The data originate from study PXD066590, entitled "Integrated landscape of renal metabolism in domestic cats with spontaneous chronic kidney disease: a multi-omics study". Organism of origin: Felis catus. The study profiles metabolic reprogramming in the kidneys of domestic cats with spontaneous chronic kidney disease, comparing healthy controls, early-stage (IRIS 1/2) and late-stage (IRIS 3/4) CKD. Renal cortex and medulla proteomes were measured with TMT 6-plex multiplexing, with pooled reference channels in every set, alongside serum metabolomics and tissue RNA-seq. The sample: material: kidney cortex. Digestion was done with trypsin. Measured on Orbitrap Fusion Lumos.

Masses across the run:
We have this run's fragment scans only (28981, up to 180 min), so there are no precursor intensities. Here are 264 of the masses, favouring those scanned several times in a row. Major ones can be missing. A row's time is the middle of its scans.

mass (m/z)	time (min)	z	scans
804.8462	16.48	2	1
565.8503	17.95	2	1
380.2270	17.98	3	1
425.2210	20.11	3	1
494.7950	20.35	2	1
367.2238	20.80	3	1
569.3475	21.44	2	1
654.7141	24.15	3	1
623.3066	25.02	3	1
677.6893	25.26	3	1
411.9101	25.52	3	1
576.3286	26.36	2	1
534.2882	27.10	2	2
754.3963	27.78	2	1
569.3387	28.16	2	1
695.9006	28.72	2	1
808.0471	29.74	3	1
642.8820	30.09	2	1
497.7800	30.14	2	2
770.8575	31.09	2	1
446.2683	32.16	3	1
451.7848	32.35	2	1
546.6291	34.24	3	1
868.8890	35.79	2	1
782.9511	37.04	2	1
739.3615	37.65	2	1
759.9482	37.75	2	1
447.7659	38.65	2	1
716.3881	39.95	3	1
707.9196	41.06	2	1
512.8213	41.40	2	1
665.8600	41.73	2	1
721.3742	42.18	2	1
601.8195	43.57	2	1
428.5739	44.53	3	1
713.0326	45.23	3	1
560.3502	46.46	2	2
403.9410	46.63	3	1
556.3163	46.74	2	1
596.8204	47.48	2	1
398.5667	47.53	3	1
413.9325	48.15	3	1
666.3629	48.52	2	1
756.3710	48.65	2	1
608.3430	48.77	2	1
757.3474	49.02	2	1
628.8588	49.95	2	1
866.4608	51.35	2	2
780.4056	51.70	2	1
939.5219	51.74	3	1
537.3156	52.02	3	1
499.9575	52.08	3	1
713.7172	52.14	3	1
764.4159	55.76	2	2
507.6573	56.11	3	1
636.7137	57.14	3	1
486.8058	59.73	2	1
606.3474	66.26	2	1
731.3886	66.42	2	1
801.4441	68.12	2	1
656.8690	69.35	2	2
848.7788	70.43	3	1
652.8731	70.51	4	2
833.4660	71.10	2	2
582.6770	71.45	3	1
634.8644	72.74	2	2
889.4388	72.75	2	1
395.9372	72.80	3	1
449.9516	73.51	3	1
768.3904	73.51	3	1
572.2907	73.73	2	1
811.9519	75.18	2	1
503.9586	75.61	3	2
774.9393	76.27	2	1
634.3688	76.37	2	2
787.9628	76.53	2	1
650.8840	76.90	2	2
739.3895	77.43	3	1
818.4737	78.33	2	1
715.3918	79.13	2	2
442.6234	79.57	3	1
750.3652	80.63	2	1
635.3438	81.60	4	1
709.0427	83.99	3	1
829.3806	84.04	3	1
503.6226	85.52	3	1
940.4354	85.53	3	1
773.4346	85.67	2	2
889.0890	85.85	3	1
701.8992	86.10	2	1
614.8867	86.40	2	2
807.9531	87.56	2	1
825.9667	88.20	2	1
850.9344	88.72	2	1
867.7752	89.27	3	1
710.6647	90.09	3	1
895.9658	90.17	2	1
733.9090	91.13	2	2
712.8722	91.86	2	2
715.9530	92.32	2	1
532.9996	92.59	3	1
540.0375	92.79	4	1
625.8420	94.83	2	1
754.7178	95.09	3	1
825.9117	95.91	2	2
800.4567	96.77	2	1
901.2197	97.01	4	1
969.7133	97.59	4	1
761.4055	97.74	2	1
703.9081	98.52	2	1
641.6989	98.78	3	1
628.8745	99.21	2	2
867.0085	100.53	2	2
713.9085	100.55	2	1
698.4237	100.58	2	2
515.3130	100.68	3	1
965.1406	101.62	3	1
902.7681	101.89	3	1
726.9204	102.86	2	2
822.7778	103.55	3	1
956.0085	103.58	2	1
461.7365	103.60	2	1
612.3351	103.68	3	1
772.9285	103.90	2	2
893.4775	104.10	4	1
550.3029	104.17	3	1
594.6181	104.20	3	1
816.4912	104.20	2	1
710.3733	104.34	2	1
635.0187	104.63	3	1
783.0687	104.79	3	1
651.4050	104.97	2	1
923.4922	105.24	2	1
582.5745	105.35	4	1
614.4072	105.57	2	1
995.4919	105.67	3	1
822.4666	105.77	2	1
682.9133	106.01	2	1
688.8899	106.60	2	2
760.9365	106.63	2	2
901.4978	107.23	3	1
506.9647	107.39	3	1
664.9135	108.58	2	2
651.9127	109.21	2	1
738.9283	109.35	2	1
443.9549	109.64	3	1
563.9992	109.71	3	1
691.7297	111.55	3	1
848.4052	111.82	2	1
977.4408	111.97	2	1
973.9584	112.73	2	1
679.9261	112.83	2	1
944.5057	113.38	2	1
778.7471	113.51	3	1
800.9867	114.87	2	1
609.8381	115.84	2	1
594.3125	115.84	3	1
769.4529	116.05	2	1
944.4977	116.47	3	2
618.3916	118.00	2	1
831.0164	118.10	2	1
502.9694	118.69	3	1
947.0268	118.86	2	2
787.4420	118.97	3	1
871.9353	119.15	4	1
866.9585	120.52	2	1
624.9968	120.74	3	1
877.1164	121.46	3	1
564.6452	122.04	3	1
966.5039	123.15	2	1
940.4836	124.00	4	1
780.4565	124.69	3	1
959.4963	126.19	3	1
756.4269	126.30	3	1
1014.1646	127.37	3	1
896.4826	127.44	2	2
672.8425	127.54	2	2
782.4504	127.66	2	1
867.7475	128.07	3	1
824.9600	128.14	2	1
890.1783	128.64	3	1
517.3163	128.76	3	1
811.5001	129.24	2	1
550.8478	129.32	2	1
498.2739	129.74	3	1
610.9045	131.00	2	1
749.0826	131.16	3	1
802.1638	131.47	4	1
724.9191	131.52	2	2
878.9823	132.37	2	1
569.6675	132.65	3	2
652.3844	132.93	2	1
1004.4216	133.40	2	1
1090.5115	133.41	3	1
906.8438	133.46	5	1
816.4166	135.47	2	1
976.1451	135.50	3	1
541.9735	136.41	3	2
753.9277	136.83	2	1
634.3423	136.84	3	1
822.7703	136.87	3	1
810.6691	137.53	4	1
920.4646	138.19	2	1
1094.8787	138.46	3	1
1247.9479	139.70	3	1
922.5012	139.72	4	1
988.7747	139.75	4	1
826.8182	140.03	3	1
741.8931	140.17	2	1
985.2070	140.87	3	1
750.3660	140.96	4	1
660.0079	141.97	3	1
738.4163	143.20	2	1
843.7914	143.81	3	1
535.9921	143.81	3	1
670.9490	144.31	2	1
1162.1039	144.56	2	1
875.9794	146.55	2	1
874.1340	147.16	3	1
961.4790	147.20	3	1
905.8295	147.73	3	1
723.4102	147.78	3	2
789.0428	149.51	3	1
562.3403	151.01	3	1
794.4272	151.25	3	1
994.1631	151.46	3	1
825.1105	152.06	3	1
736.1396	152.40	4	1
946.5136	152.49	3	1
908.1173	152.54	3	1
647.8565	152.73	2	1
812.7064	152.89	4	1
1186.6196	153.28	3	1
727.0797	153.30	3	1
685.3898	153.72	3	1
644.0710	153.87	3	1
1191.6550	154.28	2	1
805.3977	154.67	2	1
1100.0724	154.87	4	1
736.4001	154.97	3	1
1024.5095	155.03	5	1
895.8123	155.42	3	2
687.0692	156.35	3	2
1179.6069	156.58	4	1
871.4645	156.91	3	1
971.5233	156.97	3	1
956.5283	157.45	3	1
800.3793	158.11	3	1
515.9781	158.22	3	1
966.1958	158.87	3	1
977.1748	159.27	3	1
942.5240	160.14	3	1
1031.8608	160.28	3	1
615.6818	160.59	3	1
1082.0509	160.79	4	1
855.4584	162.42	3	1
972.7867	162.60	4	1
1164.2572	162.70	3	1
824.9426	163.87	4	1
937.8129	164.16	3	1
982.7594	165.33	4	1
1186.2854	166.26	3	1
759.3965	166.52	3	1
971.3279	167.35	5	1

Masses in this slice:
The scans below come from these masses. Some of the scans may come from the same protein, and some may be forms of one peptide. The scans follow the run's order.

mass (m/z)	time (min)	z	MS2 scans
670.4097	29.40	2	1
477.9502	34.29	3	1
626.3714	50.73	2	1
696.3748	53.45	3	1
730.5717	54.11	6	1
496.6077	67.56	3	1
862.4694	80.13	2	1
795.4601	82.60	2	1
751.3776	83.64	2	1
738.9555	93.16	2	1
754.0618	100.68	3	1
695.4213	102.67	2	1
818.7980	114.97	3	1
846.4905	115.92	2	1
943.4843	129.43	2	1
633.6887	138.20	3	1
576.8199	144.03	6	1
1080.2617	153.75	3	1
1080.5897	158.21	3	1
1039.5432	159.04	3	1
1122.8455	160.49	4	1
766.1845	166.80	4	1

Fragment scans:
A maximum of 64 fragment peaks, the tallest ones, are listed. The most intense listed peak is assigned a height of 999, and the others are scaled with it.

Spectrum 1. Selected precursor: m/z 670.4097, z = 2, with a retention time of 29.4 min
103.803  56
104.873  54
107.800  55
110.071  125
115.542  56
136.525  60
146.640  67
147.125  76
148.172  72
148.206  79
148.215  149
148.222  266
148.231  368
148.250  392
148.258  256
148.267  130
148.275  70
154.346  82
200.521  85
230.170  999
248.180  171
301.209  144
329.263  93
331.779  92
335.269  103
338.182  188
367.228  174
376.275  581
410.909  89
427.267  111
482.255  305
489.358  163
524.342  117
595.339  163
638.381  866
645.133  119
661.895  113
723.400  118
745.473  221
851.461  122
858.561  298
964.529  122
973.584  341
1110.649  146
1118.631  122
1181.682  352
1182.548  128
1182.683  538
Top candidate: (+229.16)-HDLQQLK(+229.16) [very high, 99%]
Fragment assignments: 110.07 (H immonium) | 230.17 (tag ion) | 367.23 (b1) | 376.28 (y1) | 482.26 (b2) | 489.36 (y2) | 595.34 (b3) | 661.90 (parent-17^2) | 723.40 (b4) | 745.47 (y4) | 851.46 (b5) | 858.56 (y5) | 964.53 (b6) | 973.58 (y6)

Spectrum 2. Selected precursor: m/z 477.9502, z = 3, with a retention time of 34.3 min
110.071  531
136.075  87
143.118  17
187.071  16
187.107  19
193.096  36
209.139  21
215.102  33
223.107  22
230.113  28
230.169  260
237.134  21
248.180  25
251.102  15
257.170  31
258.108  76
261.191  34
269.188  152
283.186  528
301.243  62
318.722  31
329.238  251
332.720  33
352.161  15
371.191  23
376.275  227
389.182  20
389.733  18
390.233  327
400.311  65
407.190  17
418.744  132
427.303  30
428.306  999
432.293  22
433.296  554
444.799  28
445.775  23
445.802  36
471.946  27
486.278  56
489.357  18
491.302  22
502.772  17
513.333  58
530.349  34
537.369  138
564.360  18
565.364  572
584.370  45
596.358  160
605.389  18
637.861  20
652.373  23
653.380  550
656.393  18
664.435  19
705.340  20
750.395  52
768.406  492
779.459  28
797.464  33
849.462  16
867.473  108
Top candidate: none found

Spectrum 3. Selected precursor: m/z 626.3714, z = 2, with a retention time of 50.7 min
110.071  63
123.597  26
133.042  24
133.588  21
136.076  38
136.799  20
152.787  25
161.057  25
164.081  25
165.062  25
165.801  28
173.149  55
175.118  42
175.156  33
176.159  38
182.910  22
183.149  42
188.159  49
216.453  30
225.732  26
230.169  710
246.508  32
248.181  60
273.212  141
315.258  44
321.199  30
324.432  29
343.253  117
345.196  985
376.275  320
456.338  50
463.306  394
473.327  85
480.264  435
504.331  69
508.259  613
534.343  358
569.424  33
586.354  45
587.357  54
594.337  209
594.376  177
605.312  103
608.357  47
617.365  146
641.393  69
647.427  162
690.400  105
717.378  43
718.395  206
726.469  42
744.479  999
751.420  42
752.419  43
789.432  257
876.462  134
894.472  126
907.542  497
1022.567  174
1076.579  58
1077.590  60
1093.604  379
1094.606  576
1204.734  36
Top candidate: (+229.16)-DYPLASK(+229.16) [very high, 99%]
Fragment assignments: 136.08 (Y immonium) | 230.17 (tag ion) | 345.20 (b1) | 376.28 (y1) | 463.31 (y2) | 480.26 (a2) | 508.26 (b2) | 534.34 (y3) | 605.31 (b3) | 617.37 (parent-18^2) | 647.43 (y4) | 690.40 (a4) | 718.40 (b4) | 726.47 (y5-18) | 744.48 (y5) | 789.43 (b5) | 876.46 (b6) | 907.54 (y6)

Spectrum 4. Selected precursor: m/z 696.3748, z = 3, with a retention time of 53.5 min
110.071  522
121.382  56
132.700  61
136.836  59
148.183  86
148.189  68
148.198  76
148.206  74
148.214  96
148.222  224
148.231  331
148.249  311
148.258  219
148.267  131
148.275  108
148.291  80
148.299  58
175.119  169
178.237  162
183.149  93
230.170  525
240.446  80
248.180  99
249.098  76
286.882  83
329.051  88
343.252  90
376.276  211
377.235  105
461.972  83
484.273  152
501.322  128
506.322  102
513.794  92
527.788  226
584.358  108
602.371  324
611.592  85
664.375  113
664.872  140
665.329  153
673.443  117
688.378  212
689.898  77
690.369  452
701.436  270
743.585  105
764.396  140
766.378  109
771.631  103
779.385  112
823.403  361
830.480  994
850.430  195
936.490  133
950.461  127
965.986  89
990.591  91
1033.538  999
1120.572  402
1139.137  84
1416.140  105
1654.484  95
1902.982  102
Top candidate: (+229.16)-ATVTVEHSPLGGNYASVR [very high, 99%]
Fragment assignments: 110.07 (H immonium) | 175.12 (y1) | 230.17 (tag ion) | 484.27 (b7^2) | 501.32 (b3) | 527.79 (b8^2) | 584.36 (b4-18) | 602.37 (b4) | 673.44 (a5) | 690.37 (parent-18^3) | 701.44 (b5) | 766.38 (y7) | 823.40 (y8) | 830.48 (b6) | 936.49 (y9) | 1033.54 (y10) | 1120.57 (y11)

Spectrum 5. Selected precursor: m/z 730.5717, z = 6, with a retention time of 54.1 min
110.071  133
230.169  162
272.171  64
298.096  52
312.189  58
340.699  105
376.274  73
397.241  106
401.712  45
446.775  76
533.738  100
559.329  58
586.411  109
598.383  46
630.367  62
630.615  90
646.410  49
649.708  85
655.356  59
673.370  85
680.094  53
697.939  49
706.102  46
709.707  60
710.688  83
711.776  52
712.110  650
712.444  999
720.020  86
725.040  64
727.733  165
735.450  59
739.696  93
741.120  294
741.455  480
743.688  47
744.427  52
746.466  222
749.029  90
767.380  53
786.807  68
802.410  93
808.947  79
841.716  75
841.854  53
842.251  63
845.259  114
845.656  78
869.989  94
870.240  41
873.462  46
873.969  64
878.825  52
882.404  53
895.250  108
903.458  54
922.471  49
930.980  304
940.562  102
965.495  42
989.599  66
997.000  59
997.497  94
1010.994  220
Top candidate: (+229.16)-SLENETLNK(+229.16)EEDC(+57.02)HSPTSK(+229.16)PPK(+229.16)PEQPLK(+229.16) [very high, 99%]
Fragment assignments: 110.07 (H immonium) | 230.17 (tag ion) | 298.10 (internal-C(+57.02)H) | 376.27 (y1) | 559.33 (b3) | 586.41 (y3) | 655.36 (b4-18) | 673.37 (b4) | 697.94 (y8^2) | 712.11 (y13^3) | 712.44 (y13^3 iso1) | 720.02 (b14^3) | 727.73 (parent-17^6) | 741.12 (y14^3) | 741.46 (y14^3 iso1) | 744.43 (b9^2) | 746.47 (y9^2) | 749.03 (b15^3) | 786.81 (y15^3) | 802.41 (b5) | 808.95 (b10^2) | 873.46 (b11^2) | 873.97 (b11^2 iso1) | 903.46 (b6) | 922.47 (b12-17^2) | 930.98 (b12^2) | 940.56 (y6) | 1010.99 (b13^2)

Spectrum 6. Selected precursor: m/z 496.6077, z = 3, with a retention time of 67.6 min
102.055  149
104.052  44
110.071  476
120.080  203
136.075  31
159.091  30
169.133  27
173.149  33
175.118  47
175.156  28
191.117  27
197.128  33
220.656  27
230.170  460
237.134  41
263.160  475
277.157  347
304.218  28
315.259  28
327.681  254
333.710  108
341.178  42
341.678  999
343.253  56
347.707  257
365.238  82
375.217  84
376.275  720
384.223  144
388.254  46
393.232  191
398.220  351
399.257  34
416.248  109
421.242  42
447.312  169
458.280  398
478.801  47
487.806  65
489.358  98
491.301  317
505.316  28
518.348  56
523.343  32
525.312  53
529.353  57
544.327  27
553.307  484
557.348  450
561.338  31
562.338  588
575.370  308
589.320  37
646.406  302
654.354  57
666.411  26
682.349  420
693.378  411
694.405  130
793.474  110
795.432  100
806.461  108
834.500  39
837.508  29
Top candidate: (+229.16)-WHELMADK(+229.16) [very high, 99%]
Fragment assignments: 102.06 (E immonium) | 104.05 (M immonium) | 110.07 (H immonium) | 159.09 (W immonium) | 230.17 (tag ion) | 277.16 (b2^2) | 341.68 (b3^2) | 376.28 (y1) | 388.25 (a1) | 398.22 (b4^2) | 416.25 (b1) | 491.30 (y2) | 525.31 (a2) | 544.33 (y3-18) | 553.31 (b2) | 562.34 (y3) | 654.35 (a3) | 682.35 (b3) | 693.38 (y4) | 795.43 (b4) | 806.46 (y5)
Probably mixed in: (+229.16)-LDVHFAGAAK(+229.16)/3 at m/z 496.30, with 447.31 (y2) | 458.28 (b2) | 518.35 (y3) | 557.35 (b3) | 575.37 (y4) | 646.41 (y5) | 694.41 (b4) | 793.47 (y6)

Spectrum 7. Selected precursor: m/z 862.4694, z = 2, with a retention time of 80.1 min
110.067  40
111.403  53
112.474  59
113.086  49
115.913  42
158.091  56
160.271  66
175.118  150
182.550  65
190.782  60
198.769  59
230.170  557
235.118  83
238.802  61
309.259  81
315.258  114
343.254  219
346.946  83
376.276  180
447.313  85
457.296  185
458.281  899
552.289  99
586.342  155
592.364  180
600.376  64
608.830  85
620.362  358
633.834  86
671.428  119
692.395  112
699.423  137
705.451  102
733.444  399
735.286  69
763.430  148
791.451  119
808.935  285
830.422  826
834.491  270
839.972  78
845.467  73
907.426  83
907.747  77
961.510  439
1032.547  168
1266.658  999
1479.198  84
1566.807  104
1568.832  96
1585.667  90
Top candidate: (+229.16)-IDPHAPNEILYGR [very high, 99%]
Fragment assignments: 158.09 (y1-17) | 175.12 (y1) | 230.17 (tag ion) | 315.26 (a1) | 343.25 (b1) | 458.28 (b2) | 552.29 (b8^2) | 608.83 (b9^2) | 633.83 (y11^2) | 692.40 (b4) | 763.43 (b5) | 961.51 (y8) | 1032.55 (y9) | 1266.66 (y11)

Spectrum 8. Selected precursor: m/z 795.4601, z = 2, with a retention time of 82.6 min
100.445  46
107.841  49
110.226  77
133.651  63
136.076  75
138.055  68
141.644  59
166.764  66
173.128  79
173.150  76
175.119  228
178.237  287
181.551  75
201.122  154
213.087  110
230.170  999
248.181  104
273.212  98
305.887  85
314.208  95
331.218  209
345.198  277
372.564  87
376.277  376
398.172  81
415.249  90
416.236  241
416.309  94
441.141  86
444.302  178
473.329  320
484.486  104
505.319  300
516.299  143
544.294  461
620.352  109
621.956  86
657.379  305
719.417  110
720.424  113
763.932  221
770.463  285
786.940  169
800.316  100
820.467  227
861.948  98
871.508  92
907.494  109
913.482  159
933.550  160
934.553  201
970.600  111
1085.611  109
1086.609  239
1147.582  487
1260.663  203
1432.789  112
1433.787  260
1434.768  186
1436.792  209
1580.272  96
Top candidate: (+229.16)-DAQLITVDEK(+229.16) [very high, 99%]
Fragment assignments: 230.17 (tag ion) | 314.21 (internal-ITV) | 345.20 (b1) | 376.28 (y1) | 416.24 (b2) | 505.32 (y2) | 516.30 (a3) | 544.29 (b3) | 620.35 (y3) | 657.38 (b4) | 719.42 (y4) | 770.46 (b5) | 820.47 (y5) | 871.51 (b6) | 933.55 (y6) | 1085.61 (b8)

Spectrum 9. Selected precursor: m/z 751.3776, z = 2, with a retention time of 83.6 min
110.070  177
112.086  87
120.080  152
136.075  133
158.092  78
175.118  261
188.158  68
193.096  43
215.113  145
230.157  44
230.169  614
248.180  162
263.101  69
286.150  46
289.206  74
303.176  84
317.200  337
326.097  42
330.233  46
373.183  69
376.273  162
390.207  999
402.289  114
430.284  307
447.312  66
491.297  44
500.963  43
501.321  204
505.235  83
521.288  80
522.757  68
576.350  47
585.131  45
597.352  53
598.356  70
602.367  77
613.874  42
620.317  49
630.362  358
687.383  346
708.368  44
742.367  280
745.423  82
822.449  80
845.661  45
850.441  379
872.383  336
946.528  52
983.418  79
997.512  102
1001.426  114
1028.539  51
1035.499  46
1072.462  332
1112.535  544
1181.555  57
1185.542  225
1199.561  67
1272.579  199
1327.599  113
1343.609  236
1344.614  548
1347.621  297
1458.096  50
Top candidate: (+229.16)-SLAEGYFDSAGR [very high, 99%]
Fragment assignments: 112.09 (R-17 immonium) | 120.08 (F immonium) | 136.08 (Y immonium) | 158.09 (y1-17) | 175.12 (y1) | 215.11 (y2-17) | 230.17 (tag ion) | 263.10 (internal-FD) | 286.15 (y3-17) | 289.21 (a1) | 303.18 (y3) | 317.20 (b1) | 373.18 (y4-17) | 390.21 (y4) | 402.29 (a2) | 430.28 (b2) | 501.32 (b3) | 505.24 (y5) | 602.37 (a4) | 630.36 (b4) | 687.38 (b5) | 742.37 (parent-18^2) | 822.45 (a6) | 850.44 (b6) | 872.38 (y8) | 983.42 (y9-18) | 997.51 (b7) | 1001.43 (y9) | 1072.46 (y10) | 1112.54 (b8) | 1181.56 (b9-18) | 1185.54 (y11) | 1199.56 (b9)

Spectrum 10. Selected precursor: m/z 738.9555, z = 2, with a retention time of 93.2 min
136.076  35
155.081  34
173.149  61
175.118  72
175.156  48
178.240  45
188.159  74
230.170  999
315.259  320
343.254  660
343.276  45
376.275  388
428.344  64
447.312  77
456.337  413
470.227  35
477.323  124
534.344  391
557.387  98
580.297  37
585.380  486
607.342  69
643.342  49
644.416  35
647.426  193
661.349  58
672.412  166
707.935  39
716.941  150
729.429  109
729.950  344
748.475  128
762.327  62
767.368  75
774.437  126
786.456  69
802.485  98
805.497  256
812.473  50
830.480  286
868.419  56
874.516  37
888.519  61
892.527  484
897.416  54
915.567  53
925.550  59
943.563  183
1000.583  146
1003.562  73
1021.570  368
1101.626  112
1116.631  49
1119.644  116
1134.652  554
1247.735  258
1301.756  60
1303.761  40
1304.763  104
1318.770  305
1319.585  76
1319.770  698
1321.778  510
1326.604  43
Top candidate: (+229.16)-LLESGTLGTK(+229.16) [very high, 99%]
Fragment assignments: 230.17 (tag ion) | 315.26 (a1) | 343.25 (b1) | 376.28 (y1) | 428.34 (a2) | 456.34 (b2) | 477.32 (y2) | 534.34 (y3) | 557.39 (a3) | 585.38 (b3) | 644.42 (a4) | 647.43 (y4) | 672.41 (b4) | 729.43 (b5) | 729.95 (parent-18^2) | 748.48 (y5) | 802.49 (a6) | 805.50 (y6) | 812.47 (b6-18) | 830.48 (b6) | 874.52 (y7-18) | 892.53 (y7) | 915.57 (a7) | 925.55 (b7-18) | 943.56 (b7) | 1000.58 (b8) | 1003.56 (y8-18) | 1021.57 (y8) | 1101.63 (b9) | 1134.65 (y9)

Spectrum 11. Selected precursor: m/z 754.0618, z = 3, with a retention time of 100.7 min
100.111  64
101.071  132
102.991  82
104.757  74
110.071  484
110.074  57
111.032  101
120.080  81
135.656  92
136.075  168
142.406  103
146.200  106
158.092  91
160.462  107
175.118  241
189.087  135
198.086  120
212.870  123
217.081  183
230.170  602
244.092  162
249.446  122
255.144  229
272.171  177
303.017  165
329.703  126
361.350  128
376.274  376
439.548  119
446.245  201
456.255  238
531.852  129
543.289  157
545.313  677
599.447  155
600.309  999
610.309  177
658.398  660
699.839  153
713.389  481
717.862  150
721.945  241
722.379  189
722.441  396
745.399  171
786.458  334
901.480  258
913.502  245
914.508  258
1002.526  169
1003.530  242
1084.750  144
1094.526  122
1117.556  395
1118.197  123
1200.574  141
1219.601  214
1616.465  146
Top candidate: (+229.16)-SEVIQDTDTQSLIGSPSPR with an M+1 precursor [very high, 99%]
Fragment assignments: 101.07 (Q immonium) | 158.09 (y1-17) | 175.12 (y1) | 189.09 (internal-DT-28) | 217.08 (internal-DT) | 230.17 (tag ion) | 244.09 (internal-QD) | 255.14 (y2-17) | 272.17 (y2) | 446.25 (b2) | 456.26 (y4) | 543.29 (y5) | 545.31 (b3) | 600.31 (y6) | 658.40 (b4) | 713.39 (y7) | 786.46 (b5) | 901.48 (b6) | 913.50 (y9) | 914.51 (y9 iso1) | 1002.53 (b7) | 1003.53 (b7 iso1) | 1117.56 (b8)

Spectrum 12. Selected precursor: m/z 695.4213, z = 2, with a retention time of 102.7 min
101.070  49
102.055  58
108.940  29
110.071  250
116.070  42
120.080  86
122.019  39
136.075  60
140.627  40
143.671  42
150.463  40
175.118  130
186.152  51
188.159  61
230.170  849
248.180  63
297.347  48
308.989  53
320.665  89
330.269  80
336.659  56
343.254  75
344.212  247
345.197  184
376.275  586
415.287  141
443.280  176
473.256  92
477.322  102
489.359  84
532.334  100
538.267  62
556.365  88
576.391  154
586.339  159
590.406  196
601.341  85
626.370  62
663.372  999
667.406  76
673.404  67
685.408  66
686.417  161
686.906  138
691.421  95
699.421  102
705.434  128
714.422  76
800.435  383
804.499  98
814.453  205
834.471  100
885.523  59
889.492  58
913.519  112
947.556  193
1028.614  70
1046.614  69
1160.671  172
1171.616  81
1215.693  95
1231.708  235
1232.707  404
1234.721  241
Top candidate: (+229.16)-NVLEDITK(+229.16) [very high, 99%]
Fragment assignments: 102.06 (E immonium) | 230.17 (tag ion) | 344.21 (b1) | 376.28 (y1) | 415.29 (a2) | 443.28 (b2) | 477.32 (y2) | 556.37 (b3) | 590.41 (y3) | 685.41 (b4) | 686.42 (parent-18^2) | 686.91 (parent-17^2) | 705.43 (y4) | 800.44 (b5) | 834.47 (y5) | 885.52 (a6) | 913.52 (b6) | 947.56 (y6) | 1028.61 (y7-18) | 1046.61 (y7)

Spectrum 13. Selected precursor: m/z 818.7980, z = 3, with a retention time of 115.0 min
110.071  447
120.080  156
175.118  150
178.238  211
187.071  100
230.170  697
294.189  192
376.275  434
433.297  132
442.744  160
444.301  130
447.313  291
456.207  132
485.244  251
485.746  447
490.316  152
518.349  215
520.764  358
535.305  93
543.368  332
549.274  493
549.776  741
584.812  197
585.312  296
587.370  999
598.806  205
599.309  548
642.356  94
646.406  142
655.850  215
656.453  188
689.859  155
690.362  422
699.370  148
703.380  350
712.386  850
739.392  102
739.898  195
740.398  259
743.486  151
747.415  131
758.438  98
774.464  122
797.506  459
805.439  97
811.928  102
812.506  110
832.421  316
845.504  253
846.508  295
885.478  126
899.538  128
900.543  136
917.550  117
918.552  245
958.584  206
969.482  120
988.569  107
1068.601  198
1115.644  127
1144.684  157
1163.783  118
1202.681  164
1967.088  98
Top candidate: (+229.16)-TLVLSSSPTSPTQEPLPGGK(+229.16) [very high, 99%]
Fragment assignments: 230.17 (tag ion) | 294.19 (y4^2) | 376.28 (y1) | 433.30 (y2) | 444.30 (b2) | 456.21 (internal-PTQE) | 490.32 (y3) | 543.37 (b3) | 587.37 (y4) | 656.45 (b4) | 712.39 (y12-17^2) | 743.49 (b5) | 797.51 (y6) | 812.51 (b6-18) | 899.54 (b7-18) | 900.54 (b7-18 iso1) | 917.55 (b7) | 1115.64 (b9) | 1202.68 (b10)
Probably mixed in: (+229.16)-GTLSDEHAGVISVLAQQAAK(+229.16)/3 at m/z 818.46, with 447.31 (y2) | 518.35 (y3) | 646.41 (y4) | 703.38 (b5) | 774.46 (y5) | 832.42 (b6) | 845.50 (y6) | 958.58 (y7) | 969.48 (b7) | 1144.68 (y9)

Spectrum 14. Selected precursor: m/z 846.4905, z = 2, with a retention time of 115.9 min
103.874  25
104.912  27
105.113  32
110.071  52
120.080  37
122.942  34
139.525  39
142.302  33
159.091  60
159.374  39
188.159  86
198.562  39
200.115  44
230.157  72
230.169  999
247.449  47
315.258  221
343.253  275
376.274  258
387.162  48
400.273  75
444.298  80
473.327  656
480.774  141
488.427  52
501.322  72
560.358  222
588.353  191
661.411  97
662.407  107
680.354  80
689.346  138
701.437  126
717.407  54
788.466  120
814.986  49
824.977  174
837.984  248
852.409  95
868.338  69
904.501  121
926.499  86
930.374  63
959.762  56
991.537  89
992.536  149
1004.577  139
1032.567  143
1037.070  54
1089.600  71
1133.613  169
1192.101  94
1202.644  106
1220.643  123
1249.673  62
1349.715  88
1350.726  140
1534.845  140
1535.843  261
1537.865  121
Top candidate: (+229.16)-LTGSLSGWTSPK(+229.16) [very high, 99%]
Fragment assignments: 159.09 (W immonium) | 230.17 (tag ion) | 315.26 (a1) | 343.25 (b1) | 376.27 (y1) | 444.30 (b2) | 473.33 (y2) | 501.32 (b3) | 560.36 (y3) | 588.35 (b4) | 661.41 (y4) | 701.44 (b5) | 788.47 (b6) | 904.50 (y6) | 991.54 (y7) | 1349.72 (y11) | 1350.73 (y11 iso1)

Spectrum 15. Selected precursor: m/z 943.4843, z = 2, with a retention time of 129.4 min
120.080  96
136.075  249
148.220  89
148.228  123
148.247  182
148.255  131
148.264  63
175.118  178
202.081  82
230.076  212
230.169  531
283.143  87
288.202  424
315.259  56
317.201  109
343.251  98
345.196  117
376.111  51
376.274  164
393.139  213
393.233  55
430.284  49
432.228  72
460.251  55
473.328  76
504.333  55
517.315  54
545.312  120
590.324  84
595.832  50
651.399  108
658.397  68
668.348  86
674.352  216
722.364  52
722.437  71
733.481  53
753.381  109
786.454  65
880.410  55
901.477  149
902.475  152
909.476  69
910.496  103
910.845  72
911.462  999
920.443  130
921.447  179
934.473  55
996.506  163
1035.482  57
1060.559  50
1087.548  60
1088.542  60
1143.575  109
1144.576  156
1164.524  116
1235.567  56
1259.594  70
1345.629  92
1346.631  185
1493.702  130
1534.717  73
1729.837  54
Top candidate: (+229.16)-SIEDMTEEAFQK(+229.16) [high, 90%]
Fragment assignments: 120.08 (F immonium) | 230.17 (tag ion) | 317.20 (b1) | 376.27 (y1) | 430.28 (b2) | 504.33 (y2) | 651.40 (y3) | 674.35 (b4) | 722.44 (y4) | 934.47 (parent-18^2) | 1035.48 (b7) | 1164.52 (b8) | 1235.57 (b9)

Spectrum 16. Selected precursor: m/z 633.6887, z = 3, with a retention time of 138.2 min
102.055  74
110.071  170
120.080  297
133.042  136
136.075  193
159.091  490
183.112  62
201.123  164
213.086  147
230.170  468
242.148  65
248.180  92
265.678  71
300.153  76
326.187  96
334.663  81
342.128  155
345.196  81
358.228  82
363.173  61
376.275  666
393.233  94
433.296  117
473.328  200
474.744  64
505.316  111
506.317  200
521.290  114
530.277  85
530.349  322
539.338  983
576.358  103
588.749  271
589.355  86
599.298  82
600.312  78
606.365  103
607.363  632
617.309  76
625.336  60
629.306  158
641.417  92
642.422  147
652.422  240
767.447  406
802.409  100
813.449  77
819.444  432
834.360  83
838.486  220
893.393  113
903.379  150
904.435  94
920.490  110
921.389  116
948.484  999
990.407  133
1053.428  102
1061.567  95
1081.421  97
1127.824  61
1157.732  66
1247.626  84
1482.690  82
Top candidate: (+229.16)-YITPDELAN(+0.98)LYK(+229.16) [very high, 99%]
Fragment assignments: 102.06 (E immonium) | 136.08 (Y immonium) | 213.09 (internal-PD) | 230.17 (tag ion) | 300.15 (internal-LAN(+0.98)) | 342.13 (internal-PDE) | 376.28 (y1) | 393.23 (b1) | 506.32 (b2) | 539.34 (y2) | 589.36 (b3-18) | 607.36 (b3) | 652.42 (y3) | 767.45 (y4) | 819.44 (b5) | 838.49 (y5) | 920.49 (a6) | 948.48 (b6) | 1061.57 (b7) | 1247.63 (b9)

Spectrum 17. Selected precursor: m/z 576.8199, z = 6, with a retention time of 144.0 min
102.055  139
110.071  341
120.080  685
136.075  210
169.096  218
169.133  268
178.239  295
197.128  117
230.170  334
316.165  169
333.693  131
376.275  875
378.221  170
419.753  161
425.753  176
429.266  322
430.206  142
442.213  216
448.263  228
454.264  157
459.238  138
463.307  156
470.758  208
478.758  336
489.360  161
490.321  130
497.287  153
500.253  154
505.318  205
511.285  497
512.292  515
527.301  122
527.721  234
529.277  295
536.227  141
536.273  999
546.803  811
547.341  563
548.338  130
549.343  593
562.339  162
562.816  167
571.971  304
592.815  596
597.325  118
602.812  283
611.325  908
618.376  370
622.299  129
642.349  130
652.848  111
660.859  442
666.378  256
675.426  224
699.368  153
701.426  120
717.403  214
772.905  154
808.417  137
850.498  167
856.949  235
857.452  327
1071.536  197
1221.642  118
Top candidate: (+229.16)-HIADLAGNAEVILPVPAFNVIN(+0.98)GGSHAGNK(+229.16) with an M+1 precursor [high, 90%]
Fragment assignments: 102.06 (E immonium) | 110.07 (H immonium) | 120.08 (F immonium) | 169.10 (internal-PA) | 169.13 (internal-PV-28) | 197.13 (internal-PV) | 230.17 (tag ion) | 316.17 (internal-PAF) | 333.69 (b4^2) | 376.28 (y1) | 378.22 (y5^2) | 425.75 (b6^2) | 430.21 (internal-PAFN) | 454.26 (b7^2) | 478.76 (y8^2) | 490.32 (y2) | 511.29 (b8^2) | 529.28 (internal-PAFNV) | 536.27 (y9^2) | 546.80 (b9^2) | 547.34 (y3) | 592.82 (y10^2) | 602.81 (b10-17^2) | 611.33 (b10^2) | 618.38 (y4) | 642.35 (y11^2) | 660.86 (b11^2) | 666.38 (b4) | 699.37 (y12^2) | 717.40 (b12^2) | 772.91 (y13^2) | 808.42 (y14^2) | 850.50 (b6) | 856.95 (y15^2) | 857.45 (y15^2 iso1) | 1071.54 (y9) | 1221.64 (b10)

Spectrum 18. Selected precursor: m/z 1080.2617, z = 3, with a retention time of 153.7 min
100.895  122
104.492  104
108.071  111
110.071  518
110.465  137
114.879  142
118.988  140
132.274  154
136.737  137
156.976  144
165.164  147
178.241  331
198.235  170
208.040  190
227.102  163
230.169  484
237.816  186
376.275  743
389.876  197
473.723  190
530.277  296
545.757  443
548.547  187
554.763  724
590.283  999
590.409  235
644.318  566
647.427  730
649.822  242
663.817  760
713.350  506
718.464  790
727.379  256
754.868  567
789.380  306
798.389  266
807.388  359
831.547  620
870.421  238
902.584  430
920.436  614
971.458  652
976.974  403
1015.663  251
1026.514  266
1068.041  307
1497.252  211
Top candidate: (+229.16)-NDANPETHAFVTSPEIVTALAIAGTLK(+229.16) [very high, 99%]
Fragment assignments: 110.07 (H immonium) | 227.10 (internal-PE) | 230.17 (tag ion) | 376.28 (y1) | 530.28 (b3) | 545.76 (b8-18^2) | 554.76 (b8^2) | 590.28 (b9^2) | 590.41 (y3) | 644.32 (b4) | 647.43 (y4) | 663.82 (b10^2) | 713.35 (b11^2) | 718.46 (y5) | 754.87 (b12-18^2) | 798.39 (b13-18^2) | 807.39 (b13^2) | 831.55 (y6) | 870.42 (b6) | 902.58 (y7) | 920.44 (b15^2) | 971.46 (b7) | 976.97 (b16^2) | 1015.66 (y8) | 1026.51 (b17^2) | 1068.04 (b18-18^2)

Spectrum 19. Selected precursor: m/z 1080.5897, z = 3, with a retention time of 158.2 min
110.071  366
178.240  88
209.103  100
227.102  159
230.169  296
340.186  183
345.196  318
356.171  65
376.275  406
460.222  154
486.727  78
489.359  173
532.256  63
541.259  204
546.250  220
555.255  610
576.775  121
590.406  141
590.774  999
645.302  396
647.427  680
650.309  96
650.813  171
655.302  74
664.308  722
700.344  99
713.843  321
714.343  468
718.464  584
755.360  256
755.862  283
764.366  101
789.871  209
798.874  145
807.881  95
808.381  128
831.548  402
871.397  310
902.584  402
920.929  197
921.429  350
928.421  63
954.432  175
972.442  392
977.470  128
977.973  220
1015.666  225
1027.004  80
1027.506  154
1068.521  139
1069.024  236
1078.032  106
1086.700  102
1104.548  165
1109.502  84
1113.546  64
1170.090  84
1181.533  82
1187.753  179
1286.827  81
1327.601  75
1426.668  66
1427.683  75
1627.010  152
Relative to scan 18, this peptide measures about 0.98 Da heavier. The peaks in common include that scan's y1, y3, y4, y5, y6, y7 and y8. Moved by the same mass, divided by the ion's charge: scan 18's b4 to 645.30, b6 to 871.40, b7 to 972.44, b8^2 to 555.26, b9^2 to 590.77.
Top candidate: (+229.16)-N(+0.98)DANPETHAFVTSPEIVTALAIAGTLK(+229.16) [very high, 99%]
Fragment assignments: 110.07 (H immonium) | 209.10 (internal-HA) | 227.10 (internal-PE) | 230.17 (tag ion) | 340.19 (internal-PEI) | 345.20 (b1) | 356.17 (internal-HAF) | 376.28 (y1) | 460.22 (b2) | 489.36 (y2) | 546.25 (b8-18^2) | 555.26 (b8^2) | 590.41 (y3) | 590.77 (b9^2) | 645.30 (b4) | 647.43 (y4) | 655.30 (b10-18^2) | 664.31 (b10^2) | 713.84 (b11^2) | 714.34 (b11^2 iso1) | 718.46 (y5) | 755.36 (b12-18^2) | 755.86 (b12-18^2 iso1) | 764.37 (b12^2) | 798.87 (b13-18^2) | 807.88 (b13^2) | 808.38 (b13^2 iso1) | 831.55 (y6) | 871.40 (b6) | 902.58 (y7) | 920.93 (b15^2) | 921.43 (b15^2 iso1) | 954.43 (b7-18) | 972.44 (b7) | 977.47 (b16^2) | 977.97 (b16^2 iso1) | 1015.67 (y8) | 1027.00 (b17^2) | 1027.51 (b17^2 iso1) | 1068.52 (b18-18^2) | 1069.02 (b18-17^2) | 1086.70 (y9) | 1109.50 (b8) | 1187.75 (y10) | 1286.83 (y11) | 1327.60 (b10) | 1426.67 (b11) | 1427.68 (b11 iso1)

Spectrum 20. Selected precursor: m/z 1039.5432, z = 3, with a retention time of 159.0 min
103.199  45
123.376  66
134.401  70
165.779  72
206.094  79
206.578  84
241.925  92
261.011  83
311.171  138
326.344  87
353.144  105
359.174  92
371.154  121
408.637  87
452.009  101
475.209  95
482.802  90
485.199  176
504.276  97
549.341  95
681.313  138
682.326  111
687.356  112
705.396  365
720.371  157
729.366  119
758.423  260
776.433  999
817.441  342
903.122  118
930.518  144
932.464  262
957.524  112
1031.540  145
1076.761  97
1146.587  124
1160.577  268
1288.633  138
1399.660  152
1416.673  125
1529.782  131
Top candidate: (+229.16)-SVTTSAPGSENLTLIQQEVDALEELSR [high, 90%]
Fragment assignments: 371.15 (internal-PGSE) | 485.20 (internal-PGSEN) | 504.28 (y4) | 705.40 (b5) | 729.37 (y6-17) | 758.42 (b6-18) | 776.43 (b6) | 817.44 (y7) | 930.52 (b8) | 932.46 (y8) | 1031.54 (y9) | 1146.59 (b10) | 1160.58 (y10) | 1288.63 (y11) | 1399.66 (y12-17) | 1529.78 (y13)

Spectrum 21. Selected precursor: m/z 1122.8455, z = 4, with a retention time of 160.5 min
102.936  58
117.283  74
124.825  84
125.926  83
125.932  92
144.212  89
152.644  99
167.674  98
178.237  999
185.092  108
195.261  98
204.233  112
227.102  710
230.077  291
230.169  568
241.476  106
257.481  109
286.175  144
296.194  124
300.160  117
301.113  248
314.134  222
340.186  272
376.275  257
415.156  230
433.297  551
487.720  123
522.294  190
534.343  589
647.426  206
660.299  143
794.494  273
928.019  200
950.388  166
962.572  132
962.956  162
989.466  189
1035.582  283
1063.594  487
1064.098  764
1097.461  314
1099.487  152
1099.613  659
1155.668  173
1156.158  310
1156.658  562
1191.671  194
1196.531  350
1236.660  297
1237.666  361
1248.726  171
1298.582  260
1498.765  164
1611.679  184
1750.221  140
Top candidate: NDANPETHAFVTSPEIVTALAIAGTLK(+229.16)FNPETDFLTGK(+229.16) [high, 90%]
Fragment assignments: 230.08 (b2) | 230.17 (tag ion) | 286.18 (internal-TAL) | 301.11 (b3) | 314.13 (internal-SPE) | 340.19 (internal-PEI) | 376.28 (y1) | 415.16 (b4) | 433.30 (y2) | 534.34 (y3) | 647.43 (y4) | 794.49 (y5) | 928.02 (y12^2) | 950.39 (b9) | 989.47 (b19-17^2) | 1035.58 (y25^3) | 1063.59 (y15^2) | 1064.10 (y15^2 iso1) | 1097.46 (b10) | 1196.53 (b11) | 1236.66 (y9) | 1237.67 (y9 iso1)

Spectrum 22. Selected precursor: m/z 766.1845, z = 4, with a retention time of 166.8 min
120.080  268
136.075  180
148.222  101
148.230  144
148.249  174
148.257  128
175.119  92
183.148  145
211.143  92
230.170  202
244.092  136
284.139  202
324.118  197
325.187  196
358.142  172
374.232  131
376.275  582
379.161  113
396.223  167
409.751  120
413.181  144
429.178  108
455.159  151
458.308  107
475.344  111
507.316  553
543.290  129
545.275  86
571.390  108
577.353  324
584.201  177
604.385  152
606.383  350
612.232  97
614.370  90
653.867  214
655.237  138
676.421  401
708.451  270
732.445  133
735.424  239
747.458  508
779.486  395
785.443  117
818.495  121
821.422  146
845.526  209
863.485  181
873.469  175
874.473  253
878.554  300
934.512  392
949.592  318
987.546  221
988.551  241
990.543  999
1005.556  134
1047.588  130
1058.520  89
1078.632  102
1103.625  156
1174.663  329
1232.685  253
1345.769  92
Top candidate: (+229.16)-LAYVAAGDLAPINAFIGGLAAQEVMK(+229.16) [very high, 99%]
Fragment assignments: 120.08 (F immonium) | 136.08 (Y immonium) | 183.15 (internal-PI-28) | 211.14 (internal-PI) | 230.17 (tag ion) | 244.09 (internal-AGD) | 325.19 (internal-PIN) | 376.28 (y1) | 396.22 (internal-APIN) | 507.32 (y2) | 543.29 (internal-PINAF) | 577.35 (b3) | 606.38 (y3) | 676.42 (b4) | 735.42 (y4) | 747.46 (b5) | 818.50 (b6) | 863.49 (y5) | 934.51 (y6) | 987.55 (y7-18) | 988.55 (y7-18 iso1) | 990.54 (b8) | 1005.56 (y7) | 1103.63 (b9) | 1174.66 (b10) | 1232.69 (y10) | 1345.77 (y11)

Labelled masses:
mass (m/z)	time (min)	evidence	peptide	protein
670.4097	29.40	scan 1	(+229.16)-HDLQQLK(+229.16)	FAM114A2
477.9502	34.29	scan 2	not assigned	-
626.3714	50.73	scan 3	(+229.16)-DYPLASK(+229.16)	IMPDH2
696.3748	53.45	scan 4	(+229.16)-ATVTVEHSPLGGNYASVR	FAM151A
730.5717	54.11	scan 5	(+229.16)-SLENETLNK(+229.16)EEDC(+57.02)HSPTSK(+229.16)PPK(+229.16)PEQPLK(+229.16)	EIF4B
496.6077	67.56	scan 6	(+229.16)-WHELMADK(+229.16)	ASAH1
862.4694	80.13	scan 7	(+229.16)-IDPHAPNEILYGR	LANCL1
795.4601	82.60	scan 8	(+229.16)-DAQLITVDEK(+229.16)	NDUFS4
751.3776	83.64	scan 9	(+229.16)-SLAEGYFDSAGR	LANCL1
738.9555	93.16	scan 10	(+229.16)-LLESGTLGTK(+229.16)	UBA1
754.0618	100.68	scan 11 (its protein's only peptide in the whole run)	(+229.16)-SEVIQDTDTQSLIGSPSPR with an M+1 precursor	ARHGEF12 (rests on one peptide)
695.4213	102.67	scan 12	(+229.16)-NVLEDITK(+229.16)	COMMD8
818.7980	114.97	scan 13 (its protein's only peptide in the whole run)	(+229.16)-TLVLSSSPTSPTQEPLPGGK(+229.16)	RAB3IP (rests on one peptide)
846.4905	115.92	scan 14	(+229.16)-LTGSLSGWTSPK(+229.16)	ACO2
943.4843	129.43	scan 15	(+229.16)-SIEDMTEEAFQK(+229.16)	IDE
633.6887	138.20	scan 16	(+229.16)-YITPDELAN(+0.98)LYK(+229.16)	ENO1
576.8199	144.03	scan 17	(+229.16)-HIADLAGNAEVILPVPAFNVIN(+0.98)GGSHAGNK(+229.16) with an M+1 precursor	ENO1
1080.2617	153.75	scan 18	(+229.16)-NDANPETHAFVTSPEIVTALAIAGTLK(+229.16)	ACO2
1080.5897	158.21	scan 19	(+229.16)-N(+0.98)DANPETHAFVTSPEIVTALAIAGTLK(+229.16)	ACO2
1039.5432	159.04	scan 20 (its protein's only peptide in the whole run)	(+229.16)-SVTTSAPGSENLTLIQQEVDALEELSR	GPR89A (rests on one peptide)
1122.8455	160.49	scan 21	NDANPETHAFVTSPEIVTALAIAGTLK(+229.16)FNPETDFLTGK(+229.16)	ACO2
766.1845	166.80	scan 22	(+229.16)-LAYVAAGDLAPINAFIGGLAAQEVMK(+229.16)	UBA1

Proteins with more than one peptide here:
- Scans 7 and 9: 2 peptides of Glutathione S-transferase LANCL1 (LANCL1, A0ABI7Z5W9). These scans cover residues 25-36 and 152-164 of its 408 residues.
- Scans 10 and 22: 2 peptides of Ubiquitin-like modifier-activating enzyme 1 (UBA1, A0ABI7WAR7). These scans cover residues 400-425 and 609-618 of its 1072 residues.
- Scans 14, 18, 19 and 21: 3 peptides of Aconitate hydratase, mitochondrial (ACO2, A0ABI8ADN6). These scans cover residues 241-252 and 487-524 of its 788 residues.
- Scans 16 and 17: 2 peptides of phosphopyruvate hydratase (ENO1, A0ABI8AHC4). These scans cover residues 133-162 and 270-281 of its 438 residues.